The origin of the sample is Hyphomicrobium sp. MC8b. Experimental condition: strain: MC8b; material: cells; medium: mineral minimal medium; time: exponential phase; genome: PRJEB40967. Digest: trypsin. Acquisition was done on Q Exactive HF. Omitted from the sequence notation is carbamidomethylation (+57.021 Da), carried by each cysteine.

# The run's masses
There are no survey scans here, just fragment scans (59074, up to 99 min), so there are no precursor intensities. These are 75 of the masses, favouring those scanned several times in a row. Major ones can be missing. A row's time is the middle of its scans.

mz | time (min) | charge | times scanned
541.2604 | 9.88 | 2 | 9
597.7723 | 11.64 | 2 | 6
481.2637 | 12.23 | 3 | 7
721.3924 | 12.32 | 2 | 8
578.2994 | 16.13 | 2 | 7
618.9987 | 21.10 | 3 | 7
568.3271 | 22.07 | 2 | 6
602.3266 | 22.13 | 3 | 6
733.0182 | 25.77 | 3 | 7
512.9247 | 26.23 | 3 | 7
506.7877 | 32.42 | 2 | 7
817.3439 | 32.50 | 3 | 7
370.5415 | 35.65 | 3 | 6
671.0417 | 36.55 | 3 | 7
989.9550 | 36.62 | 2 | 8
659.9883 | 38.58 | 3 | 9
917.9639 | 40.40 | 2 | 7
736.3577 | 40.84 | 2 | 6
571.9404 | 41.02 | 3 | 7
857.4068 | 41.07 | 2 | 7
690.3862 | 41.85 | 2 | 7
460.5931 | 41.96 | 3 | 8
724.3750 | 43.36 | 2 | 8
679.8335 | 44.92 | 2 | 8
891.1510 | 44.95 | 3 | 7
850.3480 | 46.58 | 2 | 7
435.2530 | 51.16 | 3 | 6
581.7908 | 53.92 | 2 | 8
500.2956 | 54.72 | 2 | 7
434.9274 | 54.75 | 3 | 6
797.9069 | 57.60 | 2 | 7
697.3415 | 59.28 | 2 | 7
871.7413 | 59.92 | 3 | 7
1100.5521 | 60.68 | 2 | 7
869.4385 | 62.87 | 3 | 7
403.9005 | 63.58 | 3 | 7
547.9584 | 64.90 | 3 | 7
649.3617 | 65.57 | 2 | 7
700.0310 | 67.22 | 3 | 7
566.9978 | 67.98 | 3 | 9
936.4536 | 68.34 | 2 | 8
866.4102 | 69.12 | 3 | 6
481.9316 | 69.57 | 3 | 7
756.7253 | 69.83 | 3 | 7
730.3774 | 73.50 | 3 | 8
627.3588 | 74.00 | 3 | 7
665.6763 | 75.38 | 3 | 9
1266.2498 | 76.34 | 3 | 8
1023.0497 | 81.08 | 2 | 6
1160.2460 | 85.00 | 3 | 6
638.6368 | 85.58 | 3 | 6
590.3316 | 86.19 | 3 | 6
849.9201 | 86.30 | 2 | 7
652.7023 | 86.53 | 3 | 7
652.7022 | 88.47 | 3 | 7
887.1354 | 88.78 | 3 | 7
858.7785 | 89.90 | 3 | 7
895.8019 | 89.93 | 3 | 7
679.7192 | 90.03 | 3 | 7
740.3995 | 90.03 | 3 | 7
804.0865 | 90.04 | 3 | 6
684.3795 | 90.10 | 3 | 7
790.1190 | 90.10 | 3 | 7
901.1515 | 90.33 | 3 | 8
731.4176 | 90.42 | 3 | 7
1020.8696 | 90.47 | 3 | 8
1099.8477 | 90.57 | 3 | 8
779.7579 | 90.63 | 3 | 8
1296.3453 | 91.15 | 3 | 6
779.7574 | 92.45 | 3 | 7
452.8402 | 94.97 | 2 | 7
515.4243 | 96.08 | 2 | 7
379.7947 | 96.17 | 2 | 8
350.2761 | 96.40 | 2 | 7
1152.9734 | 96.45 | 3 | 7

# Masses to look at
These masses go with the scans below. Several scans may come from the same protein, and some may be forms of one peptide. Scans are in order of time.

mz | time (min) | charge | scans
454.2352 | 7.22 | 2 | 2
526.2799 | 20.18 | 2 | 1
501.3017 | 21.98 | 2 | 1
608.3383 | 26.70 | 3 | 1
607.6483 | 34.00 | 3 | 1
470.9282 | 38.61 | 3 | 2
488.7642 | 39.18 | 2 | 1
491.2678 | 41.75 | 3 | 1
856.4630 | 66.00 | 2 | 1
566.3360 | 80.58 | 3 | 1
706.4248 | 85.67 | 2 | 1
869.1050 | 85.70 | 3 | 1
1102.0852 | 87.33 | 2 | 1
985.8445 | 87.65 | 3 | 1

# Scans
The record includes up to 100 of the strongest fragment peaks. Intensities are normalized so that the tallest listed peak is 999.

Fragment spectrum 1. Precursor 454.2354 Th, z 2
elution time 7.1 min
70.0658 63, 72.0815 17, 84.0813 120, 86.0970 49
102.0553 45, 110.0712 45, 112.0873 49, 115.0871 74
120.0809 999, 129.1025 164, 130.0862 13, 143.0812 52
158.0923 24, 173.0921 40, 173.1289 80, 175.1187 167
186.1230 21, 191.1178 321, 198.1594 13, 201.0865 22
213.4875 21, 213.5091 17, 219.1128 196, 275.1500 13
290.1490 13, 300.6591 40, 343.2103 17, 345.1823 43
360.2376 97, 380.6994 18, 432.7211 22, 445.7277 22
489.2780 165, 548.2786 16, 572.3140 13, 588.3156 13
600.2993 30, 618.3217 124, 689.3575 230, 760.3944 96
First choice: FAAEEGKR 99%
Matched peaks:
120.08	immonium F
191.12	a2
689.36	y6
219.11	b2
175.12	y1
489.28	y4
618.32	y5
84.08	immonium K-NH3
360.24	y3
760.39	y7
115.09	AA-CO internal
143.08	AA internal
112.09	immonium R-NH3
102.06	immonium E
345.18	y6++
173.09	AE-CO internal
300.66	y5-H2O++
158.09	y1-NH3
201.09	AE internal
186.12	GK internal
380.70	y7++
343.21	y3-NH3
290.15	b3

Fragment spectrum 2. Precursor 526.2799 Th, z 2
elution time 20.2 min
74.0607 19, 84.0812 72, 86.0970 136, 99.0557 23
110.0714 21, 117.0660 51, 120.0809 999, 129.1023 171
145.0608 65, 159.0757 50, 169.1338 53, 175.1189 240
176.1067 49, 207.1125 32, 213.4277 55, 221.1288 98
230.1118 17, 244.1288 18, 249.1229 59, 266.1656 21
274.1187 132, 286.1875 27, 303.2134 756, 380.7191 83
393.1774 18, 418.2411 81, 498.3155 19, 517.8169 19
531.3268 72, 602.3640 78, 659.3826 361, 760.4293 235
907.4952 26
First choice: not identified

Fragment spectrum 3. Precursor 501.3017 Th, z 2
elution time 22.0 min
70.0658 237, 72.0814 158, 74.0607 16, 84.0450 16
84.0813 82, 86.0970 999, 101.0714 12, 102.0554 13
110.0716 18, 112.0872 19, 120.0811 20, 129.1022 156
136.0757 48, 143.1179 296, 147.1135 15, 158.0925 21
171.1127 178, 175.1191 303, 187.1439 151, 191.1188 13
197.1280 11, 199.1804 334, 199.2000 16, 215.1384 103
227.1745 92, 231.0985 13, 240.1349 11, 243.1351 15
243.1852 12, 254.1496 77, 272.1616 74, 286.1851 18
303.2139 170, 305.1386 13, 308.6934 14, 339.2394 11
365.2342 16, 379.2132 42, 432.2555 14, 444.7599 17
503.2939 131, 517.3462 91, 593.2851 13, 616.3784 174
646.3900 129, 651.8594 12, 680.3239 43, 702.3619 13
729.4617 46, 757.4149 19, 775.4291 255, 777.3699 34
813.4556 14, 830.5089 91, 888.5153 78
First choice: ILEETIKR 99%
Matched peaks:
86.10	immonium L/I
199.18	a2
175.12	y1
775.43	y6
303.21	y2
187.14	TI-CO internal
646.39	y5
215.14	TI internal
227.17	b2
517.35	y4
84.08	immonium K-NH3
888.52	y7
379.21	y6-H2O++
158.09	y1-NH3
112.09	immonium R-NH3
757.41	y6-H2O
286.19	y2-NH3
444.76	y7++
84.05	immonium E-H2O
74.06	immonium T
243.14	LE internal
231.10	ET internal
102.06	immonium E
197.13	TI-H2O internal
Another precursor seems to contribute: AVTLIAEKR (2+, m/z 500.81): b2 171.11, b3 272.16, y3 432.26, y4 503.29, y5 616.38, y6 729.46, y7 830.51

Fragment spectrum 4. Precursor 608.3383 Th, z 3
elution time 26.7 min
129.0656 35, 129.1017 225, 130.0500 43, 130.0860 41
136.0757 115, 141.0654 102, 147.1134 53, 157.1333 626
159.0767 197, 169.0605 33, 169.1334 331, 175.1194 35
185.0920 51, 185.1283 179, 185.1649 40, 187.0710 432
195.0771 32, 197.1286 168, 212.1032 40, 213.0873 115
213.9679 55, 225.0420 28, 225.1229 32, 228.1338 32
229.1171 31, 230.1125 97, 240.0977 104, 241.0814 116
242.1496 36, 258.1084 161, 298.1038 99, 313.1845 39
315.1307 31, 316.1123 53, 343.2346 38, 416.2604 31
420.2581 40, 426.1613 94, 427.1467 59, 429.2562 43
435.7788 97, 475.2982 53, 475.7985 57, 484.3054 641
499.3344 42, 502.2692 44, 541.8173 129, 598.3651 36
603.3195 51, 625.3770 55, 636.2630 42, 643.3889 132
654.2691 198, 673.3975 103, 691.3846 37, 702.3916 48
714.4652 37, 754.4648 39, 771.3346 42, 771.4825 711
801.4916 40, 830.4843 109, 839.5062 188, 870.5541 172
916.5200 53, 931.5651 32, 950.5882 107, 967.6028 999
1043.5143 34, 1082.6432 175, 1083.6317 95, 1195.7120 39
First choice: none found

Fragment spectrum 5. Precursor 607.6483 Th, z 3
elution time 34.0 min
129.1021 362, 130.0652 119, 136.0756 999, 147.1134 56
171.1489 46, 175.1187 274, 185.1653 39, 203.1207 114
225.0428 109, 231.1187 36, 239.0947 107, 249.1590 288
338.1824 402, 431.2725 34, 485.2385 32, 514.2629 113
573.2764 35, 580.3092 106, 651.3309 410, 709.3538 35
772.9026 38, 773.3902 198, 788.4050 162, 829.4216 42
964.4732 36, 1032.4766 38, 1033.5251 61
First choice: YLKDLREDAHIEYR 99%
Matched peaks:
136.08	immonium Y
651.33	y10++
338.18	y2
249.16	a2
175.12	y1
788.41	y6
514.26	DLRE internal
580.31	y4
1033.53	b8
1032.48	y8
772.90	y12++

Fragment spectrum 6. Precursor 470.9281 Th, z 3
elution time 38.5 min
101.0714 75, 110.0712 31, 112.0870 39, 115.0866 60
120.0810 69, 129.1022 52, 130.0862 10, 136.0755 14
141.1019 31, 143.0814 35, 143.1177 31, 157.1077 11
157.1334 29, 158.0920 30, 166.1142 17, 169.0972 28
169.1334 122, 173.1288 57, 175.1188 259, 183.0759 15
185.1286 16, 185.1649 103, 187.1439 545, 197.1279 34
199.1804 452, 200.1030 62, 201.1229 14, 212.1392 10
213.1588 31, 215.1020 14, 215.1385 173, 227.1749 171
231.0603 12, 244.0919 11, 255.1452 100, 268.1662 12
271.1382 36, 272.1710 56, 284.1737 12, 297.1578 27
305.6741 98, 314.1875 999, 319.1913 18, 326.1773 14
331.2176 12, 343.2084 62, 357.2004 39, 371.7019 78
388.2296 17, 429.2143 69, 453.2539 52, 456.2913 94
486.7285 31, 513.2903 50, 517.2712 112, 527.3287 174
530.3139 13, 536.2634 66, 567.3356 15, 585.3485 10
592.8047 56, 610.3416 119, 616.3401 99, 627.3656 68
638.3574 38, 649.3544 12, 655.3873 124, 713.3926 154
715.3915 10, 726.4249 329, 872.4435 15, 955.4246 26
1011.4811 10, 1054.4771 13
First choice: ILIVDDDPAQRR 99%
Matched peaks:
314.19	y5++
199.18	a2
175.12	y1
227.17	b2
610.34	y5-NH3
185.16	IV-CO internal
305.67	y5-NH3++
371.70	y6++
101.07	immonium Q
429.21	y7++
627.37	y5
536.26	y9++
200.10	AQ internal
592.80	y10++
453.25	PAQR internal
513.29	y4-NH3
112.09	immonium R-NH3
213.16	IV internal
486.73	y8++
141.10	PA-CO internal
158.09	y1-NH3
169.10	PA internal
297.16	PAQ internal
955.42	y8-NH3
166.11	y2++
215.10	VD internal
530.31	y4
1054.48	y9-NH3
331.22	y2
231.06	DD internal
649.35	y11++
157.11	y1-H2O

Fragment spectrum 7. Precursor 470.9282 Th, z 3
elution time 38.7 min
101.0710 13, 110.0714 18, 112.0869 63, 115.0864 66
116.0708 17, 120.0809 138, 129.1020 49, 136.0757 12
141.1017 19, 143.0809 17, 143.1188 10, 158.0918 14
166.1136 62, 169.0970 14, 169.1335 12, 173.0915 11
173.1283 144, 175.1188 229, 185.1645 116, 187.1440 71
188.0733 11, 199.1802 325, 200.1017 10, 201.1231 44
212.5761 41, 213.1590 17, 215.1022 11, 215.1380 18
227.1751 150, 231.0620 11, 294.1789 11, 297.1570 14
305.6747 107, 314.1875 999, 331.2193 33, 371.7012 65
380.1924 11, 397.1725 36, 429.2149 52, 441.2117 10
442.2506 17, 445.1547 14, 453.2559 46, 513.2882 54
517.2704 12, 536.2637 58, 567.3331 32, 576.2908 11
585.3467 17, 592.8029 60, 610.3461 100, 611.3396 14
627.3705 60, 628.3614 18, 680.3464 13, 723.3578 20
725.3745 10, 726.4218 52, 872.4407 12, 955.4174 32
The same precursor as scan 6 and at about the same time. Shared peaks include that scan's y2, y2++, y5, y5++, y6++, y7++, y9++ and y10++.
First choice: ILIVDDDPAQRR 99%
Matched peaks:
314.19	y5++
199.18	a2
175.12	y1
227.18	b2
185.16	IV-CO internal
305.67	y5-NH3++
610.35	y5-NH3
371.70	y6++
112.09	immonium R-NH3
166.11	y2++
627.37	y5
592.80	y10++
536.26	y9++
513.29	y4-NH3
429.21	y7++
453.26	PAQR internal
331.22	y2
955.42	y8-NH3
141.10	PA-CO internal
442.25	y3-NH3
213.16	IV internal
169.10	PA internal
158.09	y1-NH3
445.15	VDDD internal
297.16	PAQ internal
101.07	immonium Q
231.06	DD internal
215.10	VD internal
725.37	y6-NH3
200.10	AQ internal

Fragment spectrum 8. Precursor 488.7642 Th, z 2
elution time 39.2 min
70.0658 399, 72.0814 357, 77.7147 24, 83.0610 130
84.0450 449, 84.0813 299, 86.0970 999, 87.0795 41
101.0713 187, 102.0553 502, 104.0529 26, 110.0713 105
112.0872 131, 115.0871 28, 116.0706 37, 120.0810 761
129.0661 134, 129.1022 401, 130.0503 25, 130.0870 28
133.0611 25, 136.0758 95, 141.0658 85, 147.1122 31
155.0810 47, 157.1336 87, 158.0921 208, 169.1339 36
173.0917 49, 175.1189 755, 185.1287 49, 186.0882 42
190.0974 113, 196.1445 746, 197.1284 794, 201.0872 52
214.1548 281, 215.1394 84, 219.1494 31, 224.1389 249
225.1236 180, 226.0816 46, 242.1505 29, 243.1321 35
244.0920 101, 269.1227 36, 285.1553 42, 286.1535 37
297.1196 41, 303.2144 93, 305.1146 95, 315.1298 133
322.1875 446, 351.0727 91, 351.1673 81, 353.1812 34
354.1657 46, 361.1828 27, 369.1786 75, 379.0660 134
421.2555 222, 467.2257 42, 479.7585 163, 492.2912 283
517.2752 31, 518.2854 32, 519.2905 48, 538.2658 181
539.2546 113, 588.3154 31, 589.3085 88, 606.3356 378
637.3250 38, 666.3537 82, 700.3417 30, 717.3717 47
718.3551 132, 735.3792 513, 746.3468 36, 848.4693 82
First choice: QLENAVFR 99%
Matched peaks:
86.10	immonium L/I
120.08	immonium F
175.12	y1
735.38	y6
102.06	immonium E
84.05	immonium E-H2O
322.19	y2
606.34	y5
72.08	immonium V
492.29	y4
214.15	a2
224.14	b2-H2O
421.26	y3
158.09	y1-NH3
101.07	a1
538.27	b5-H2O
225.12	b2-NH3
479.76	precursor-H2O++
315.13	ENA internal
718.36	y6-NH3
112.09	immonium R-NH3
244.09	EN internal
589.31	y5-NH3
215.14	LE-CO internal
848.47	y7
717.37	y6-H2O
354.17	b3-NH3
226.08	EN-H2O internal
467.23	b4-H2O
285.16	NAV internal
186.09	NA internal
297.12	ENA-H2O internal
637.33	b6-H2O
243.13	LE internal
353.18	b3-H2O
242.15	b2

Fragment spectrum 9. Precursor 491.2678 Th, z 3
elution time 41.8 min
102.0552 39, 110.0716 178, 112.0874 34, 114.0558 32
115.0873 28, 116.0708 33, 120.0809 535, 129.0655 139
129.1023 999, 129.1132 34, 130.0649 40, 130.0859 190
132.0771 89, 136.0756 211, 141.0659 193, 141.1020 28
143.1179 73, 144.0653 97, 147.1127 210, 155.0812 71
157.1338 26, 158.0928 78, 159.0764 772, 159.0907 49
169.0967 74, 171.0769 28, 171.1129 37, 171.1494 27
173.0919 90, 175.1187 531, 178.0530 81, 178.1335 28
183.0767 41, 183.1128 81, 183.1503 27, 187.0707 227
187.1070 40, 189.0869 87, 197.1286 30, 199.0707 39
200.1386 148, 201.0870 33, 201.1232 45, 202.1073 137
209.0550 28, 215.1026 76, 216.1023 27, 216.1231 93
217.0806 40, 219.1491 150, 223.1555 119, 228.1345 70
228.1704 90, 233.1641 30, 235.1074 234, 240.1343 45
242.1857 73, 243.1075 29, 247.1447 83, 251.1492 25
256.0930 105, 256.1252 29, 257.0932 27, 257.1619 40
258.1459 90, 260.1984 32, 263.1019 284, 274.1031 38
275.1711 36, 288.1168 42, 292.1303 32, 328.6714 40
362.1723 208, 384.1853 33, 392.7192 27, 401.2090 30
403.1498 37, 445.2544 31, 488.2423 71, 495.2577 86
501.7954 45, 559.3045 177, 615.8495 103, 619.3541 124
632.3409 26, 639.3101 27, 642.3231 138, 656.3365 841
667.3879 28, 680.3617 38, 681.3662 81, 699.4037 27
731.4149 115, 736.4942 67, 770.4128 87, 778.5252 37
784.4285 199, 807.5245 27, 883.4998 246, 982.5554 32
First choice: GAVDFVVKPASPER 99%
Matched peaks:
656.34	y6
120.08	immonium F
175.12	y1
883.50	y8
362.17	VDF internal
784.43	y7
200.14	a3
129.07	b2
158.09	y1-NH3
488.24	y4
228.13	b3
328.67	y6++
102.06	immonium E
112.09	immonium R-NH3
129.11	immonium R
384.19	y3-NH3
982.56	y9
401.21	y3
392.72	y7++
639.31	y6-NH3

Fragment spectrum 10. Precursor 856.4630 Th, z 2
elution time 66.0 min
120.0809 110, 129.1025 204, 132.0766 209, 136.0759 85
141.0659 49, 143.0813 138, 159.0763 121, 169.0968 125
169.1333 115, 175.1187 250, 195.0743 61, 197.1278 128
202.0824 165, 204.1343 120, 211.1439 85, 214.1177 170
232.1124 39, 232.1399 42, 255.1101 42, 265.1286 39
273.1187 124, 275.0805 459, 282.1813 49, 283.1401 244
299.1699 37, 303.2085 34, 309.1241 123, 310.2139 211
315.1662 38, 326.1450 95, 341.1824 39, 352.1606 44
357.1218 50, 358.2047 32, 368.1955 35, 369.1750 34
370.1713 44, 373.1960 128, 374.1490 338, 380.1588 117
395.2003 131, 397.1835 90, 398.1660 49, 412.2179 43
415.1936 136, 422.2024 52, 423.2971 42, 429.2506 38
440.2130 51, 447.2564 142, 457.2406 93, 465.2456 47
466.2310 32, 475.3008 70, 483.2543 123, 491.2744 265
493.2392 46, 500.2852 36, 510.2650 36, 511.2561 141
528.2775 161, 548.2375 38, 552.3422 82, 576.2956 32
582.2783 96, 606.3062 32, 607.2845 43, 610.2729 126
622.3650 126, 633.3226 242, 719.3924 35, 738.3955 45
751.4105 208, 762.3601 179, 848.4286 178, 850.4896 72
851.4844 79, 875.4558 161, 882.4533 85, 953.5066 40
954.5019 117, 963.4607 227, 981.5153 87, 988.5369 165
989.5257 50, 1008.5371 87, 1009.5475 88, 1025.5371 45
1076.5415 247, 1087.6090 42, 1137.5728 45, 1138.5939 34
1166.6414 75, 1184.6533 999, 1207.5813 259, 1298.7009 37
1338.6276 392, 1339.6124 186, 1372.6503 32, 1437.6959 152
First choice: AAASNIPVLIEGESGVGK 99%
Matched peaks:
1184.65	y12
283.14	b4-H2O
633.32	y7
310.21	IPV internal
129.10	y1-H2O
762.36	y8
214.12	b3
988.54	y10
528.28	b6
875.46	y9
447.26	y5
511.26	b6-NH3
143.08	b2
415.19	b5
273.12	ASN internal
204.13	y2
397.18	b5-H2O
552.34	PVLIE internal
1166.64	y12-H2O
398.17	b5-NH3
412.22	SNIP internal
1087.61	y11
423.30	IPVL internal
255.11	ASN-H2O internal
315.17	SNI internal
429.25	y5-H2O
500.29	a6
510.27	b6-H2O
303.21	y3
576.30	y6

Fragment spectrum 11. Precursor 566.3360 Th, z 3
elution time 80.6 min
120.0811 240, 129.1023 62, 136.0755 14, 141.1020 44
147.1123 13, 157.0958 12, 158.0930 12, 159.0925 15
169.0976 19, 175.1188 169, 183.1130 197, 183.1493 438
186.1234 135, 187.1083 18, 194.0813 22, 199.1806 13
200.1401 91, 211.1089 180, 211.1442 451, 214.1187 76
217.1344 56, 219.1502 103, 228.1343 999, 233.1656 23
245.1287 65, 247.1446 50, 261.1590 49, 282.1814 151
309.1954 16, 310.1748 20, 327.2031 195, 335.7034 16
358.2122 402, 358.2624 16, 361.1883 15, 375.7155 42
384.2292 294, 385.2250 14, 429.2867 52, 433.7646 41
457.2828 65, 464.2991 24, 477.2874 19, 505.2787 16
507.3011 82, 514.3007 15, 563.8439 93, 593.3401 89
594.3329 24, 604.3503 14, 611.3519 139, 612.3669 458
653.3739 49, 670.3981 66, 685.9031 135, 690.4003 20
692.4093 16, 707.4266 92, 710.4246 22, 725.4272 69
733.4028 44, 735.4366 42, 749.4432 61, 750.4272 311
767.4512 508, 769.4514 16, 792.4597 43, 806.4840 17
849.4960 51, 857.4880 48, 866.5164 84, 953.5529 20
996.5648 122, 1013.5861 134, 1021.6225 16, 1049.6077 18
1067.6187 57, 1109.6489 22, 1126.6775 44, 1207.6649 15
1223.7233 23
First choice: LNVFPIFVPPLRER 99%
Matched peaks:
228.13	b2
767.45	y6
612.37	y10++
211.14	PI internal
183.15	PI-CO internal
358.21	FPI internal
750.43	y6-NH3
384.23	y6++
120.08	immonium F
327.20	b3
211.11	b2-NH3
175.12	y1
685.90	y11++
186.12	NV-CO internal
1013.59	y8
996.56	y8-NH3
219.15	VF-CO internal
563.84	y9++
200.14	a2
593.34	PPLRE internal
866.52	y7
507.30	y8++
214.12	NV internal
670.40	y5
245.13	FP internal
457.28	VFPI internal
749.44	y6-H2O
217.13	FP-CO internal
849.50	y7-NH3
247.14	VF internal
261.16	IF internal
653.37	y5-NH3
1126.68	y9
792.46	y13++
375.72	y6-NH3++
735.44	y12++
433.76	y7++
464.30	PPLR internal
233.17	IF-CO internal
1223.72	y10
1109.65	y9-NH3
310.17	b3-NH3
335.70	y5++
309.20	b3-H2O
505.28	FPIF internal
361.19	NVF internal
158.09	y1-NH3

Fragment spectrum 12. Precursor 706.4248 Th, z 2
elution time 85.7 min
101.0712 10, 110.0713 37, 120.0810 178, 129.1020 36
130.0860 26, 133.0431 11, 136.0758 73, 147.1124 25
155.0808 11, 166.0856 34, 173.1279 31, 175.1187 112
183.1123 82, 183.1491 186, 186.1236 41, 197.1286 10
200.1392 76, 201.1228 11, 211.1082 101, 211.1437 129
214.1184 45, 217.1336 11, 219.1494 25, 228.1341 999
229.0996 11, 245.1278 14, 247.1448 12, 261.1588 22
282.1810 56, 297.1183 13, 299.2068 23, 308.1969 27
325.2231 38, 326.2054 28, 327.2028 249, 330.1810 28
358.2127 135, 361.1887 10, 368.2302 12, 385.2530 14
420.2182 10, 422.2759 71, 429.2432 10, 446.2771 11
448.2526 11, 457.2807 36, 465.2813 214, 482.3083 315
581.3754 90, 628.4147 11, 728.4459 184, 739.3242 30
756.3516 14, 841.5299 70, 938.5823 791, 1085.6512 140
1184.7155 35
Compared with scan 11, this peptide measures about 285.15 Da lighter. Shared peaks include scan 11's b2, b3 and y1. Shifted by that mass: scan 11's y5 to 385.25 (y3 here), y6 to 482.31 (y4 here), y7 to 581.38 (y5 here), y8 to 728.45 (y6 here), y9 to 841.53 (y7 here).
First choice: LNVFPIFVPPLR 99%
Matched peaks:
228.13	b2
938.58	y8
482.31	y4
327.20	b3
465.28	y4-NH3
183.15	PI-CO internal
728.45	y6
120.08	immonium F
1085.65	y9
358.21	FPI internal
211.14	PI internal
175.12	y1
211.11	b2-NH3
581.38	y5
200.14	a2
841.53	y7
214.12	NV internal
186.12	NV-CO internal
457.28	VFPI internal
1184.72	y10
308.20	PPL internal
219.15	VF-CO internal
299.21	a3
261.16	IF internal
385.25	y3
245.13	FP internal
368.23	y3-NH3
247.14	VF internal
217.13	FP-CO internal
197.13	VP internal
361.19	NVF internal

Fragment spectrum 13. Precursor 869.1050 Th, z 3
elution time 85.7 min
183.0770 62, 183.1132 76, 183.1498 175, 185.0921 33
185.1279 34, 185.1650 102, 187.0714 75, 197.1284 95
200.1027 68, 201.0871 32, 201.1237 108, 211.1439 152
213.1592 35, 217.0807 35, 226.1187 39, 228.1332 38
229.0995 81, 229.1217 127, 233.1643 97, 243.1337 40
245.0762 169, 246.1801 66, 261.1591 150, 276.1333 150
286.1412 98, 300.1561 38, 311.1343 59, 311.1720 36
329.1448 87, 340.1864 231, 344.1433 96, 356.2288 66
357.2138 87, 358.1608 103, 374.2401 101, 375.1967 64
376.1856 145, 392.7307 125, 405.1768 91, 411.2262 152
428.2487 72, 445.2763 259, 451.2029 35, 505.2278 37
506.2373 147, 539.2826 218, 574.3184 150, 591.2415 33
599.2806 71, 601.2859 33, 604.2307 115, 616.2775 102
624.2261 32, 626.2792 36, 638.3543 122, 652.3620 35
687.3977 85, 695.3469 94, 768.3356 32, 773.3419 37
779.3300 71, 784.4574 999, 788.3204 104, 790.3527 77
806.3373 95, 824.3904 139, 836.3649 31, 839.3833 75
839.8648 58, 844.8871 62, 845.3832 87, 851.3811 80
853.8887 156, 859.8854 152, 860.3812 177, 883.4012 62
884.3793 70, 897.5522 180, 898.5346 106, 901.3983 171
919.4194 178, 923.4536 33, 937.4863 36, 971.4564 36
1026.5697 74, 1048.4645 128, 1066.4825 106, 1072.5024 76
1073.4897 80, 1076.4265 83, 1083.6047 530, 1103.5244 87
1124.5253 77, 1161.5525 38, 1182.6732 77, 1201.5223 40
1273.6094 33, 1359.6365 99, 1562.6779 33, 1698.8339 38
First choice: no peptide assigned

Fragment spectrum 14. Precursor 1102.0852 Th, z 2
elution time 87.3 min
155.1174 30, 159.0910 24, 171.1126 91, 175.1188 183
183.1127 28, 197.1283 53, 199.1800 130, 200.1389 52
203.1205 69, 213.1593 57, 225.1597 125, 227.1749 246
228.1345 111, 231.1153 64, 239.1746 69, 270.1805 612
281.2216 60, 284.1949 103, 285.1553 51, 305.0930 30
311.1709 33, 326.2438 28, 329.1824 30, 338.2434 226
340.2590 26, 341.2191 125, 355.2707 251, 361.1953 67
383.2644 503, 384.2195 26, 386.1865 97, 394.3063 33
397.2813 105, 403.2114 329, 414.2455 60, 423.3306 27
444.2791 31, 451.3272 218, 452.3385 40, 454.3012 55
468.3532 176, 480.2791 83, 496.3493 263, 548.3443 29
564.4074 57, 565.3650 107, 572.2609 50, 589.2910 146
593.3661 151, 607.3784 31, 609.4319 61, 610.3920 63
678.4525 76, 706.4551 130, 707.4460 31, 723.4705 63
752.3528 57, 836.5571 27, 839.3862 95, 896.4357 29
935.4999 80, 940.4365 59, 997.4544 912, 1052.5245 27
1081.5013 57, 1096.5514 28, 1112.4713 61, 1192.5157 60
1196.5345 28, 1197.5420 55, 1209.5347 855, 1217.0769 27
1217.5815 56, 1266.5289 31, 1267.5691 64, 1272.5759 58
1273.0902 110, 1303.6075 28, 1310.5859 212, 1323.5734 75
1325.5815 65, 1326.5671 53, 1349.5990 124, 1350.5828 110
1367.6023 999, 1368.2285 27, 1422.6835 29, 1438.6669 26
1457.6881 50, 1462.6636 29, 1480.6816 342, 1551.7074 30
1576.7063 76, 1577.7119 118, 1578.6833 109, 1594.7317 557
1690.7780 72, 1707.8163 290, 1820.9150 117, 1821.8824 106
First choice: none found

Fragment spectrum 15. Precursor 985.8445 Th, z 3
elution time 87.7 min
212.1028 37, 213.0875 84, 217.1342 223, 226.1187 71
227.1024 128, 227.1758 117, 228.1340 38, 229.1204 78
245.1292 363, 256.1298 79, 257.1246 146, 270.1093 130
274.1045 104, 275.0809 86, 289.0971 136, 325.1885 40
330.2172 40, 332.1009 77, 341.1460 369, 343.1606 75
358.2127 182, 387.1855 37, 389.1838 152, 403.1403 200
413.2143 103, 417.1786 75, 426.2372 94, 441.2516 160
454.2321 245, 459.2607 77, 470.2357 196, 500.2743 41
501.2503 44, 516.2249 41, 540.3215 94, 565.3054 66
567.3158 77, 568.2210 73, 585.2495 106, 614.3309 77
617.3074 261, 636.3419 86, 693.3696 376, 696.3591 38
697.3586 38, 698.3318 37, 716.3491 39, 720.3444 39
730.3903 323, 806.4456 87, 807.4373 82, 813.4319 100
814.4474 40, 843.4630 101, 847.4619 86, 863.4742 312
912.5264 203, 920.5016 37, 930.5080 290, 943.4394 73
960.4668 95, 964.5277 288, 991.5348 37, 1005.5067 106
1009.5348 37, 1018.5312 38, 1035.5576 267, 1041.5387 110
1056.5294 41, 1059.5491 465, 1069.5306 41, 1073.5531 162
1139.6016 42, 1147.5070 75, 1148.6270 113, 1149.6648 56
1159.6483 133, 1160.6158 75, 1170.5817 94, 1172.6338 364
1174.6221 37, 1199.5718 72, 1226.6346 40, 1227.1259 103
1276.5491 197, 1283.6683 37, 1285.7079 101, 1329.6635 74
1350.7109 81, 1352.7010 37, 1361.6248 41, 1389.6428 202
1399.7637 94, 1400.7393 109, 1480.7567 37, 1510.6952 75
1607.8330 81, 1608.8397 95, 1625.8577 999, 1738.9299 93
First choice: AGKPFITVN[Deamidated]CGAIPENLIESILFGHEK 80%; alternatively AGKPFITVNCGAIPENLIESILFGHEK selected as M+1 10%
Deamidation and a 13C precursor both add about 1 Da.
Matched peaks, assuming the first:
1625.86	y14
1059.55	y9
341.15	PEN internal
1172.63	y10
730.39	y6
930.51	y8
617.31	y5
454.23	IPEN internal
470.24	y4
358.21	b7++
289.10	CGA internal
1041.54	y9-H2O
1005.51	y18-NH3++
413.21	y3
1285.71	y11
843.46	y7
813.43	y14++
1608.84	y14-NH3
1399.76	y12
1738.93	y15
1607.83	y14-H2O
459.26	PFIT internal
567.32	PENLI internal
696.36	PENLIE internal

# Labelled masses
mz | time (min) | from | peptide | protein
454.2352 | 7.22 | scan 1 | FAAEEGKR | DNA-binding transcriptional regulator NtrC (A0A1I7MWT9)
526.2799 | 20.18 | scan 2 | unlabelled | -
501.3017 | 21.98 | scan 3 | ILEETIKR | DNA-binding transcriptional regulator NtrC (A0A1I7MWT9)
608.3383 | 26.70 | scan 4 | unlabelled | -
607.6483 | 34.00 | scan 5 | YLKDLREDAHIEYR | Peptidyl-prolyl cis-trans isomerase SurA (A0A1I7NWD4)
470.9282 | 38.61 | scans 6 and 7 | ILIVDDDPAQRR | DNA-binding transcriptional regulator NtrC (A0A1I7MWT9)
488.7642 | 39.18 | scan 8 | QLENAVFR | DNA-binding transcriptional regulator NtrC (A0A1I7MWT9)
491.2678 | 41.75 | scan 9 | GAVDFVVKPASPER | DNA-binding transcriptional regulator NtrC (A0A1I7MWT9)
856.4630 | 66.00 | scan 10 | AAASNIPVLIEGESGVGK | DNA-binding transcriptional regulator NtrC (A0A1I7MWT9)
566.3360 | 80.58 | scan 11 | LNVFPIFVPPLRER | DNA-binding transcriptional regulator NtrC (A0A1I7MWT9)
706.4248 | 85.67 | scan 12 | LNVFPIFVPPLR | DNA-binding transcriptional regulator NtrC (A0A1I7MWT9)
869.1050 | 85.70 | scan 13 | unlabelled | -
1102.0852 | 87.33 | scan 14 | unlabelled | -
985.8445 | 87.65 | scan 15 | AGKPFITVN[Deamidated]CGAIPENLIESILFGHEK (uncertain) | DNA-binding transcriptional regulator NtrC (A0A1I7MWT9)

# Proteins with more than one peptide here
- Scans 1, 3, 6, 7, 8, 9, 10, 11, 12 and 15: 9 peptides of DNA-binding transcriptional regulator NtrC (SAMN04488557_0609, A0A1I7MWT9, Hyphomicrobium facile). These scans cover residues 5-24, 99-112, 163-180, 194-220, 307-320, 335-342 and 365-372 of its 502 residues.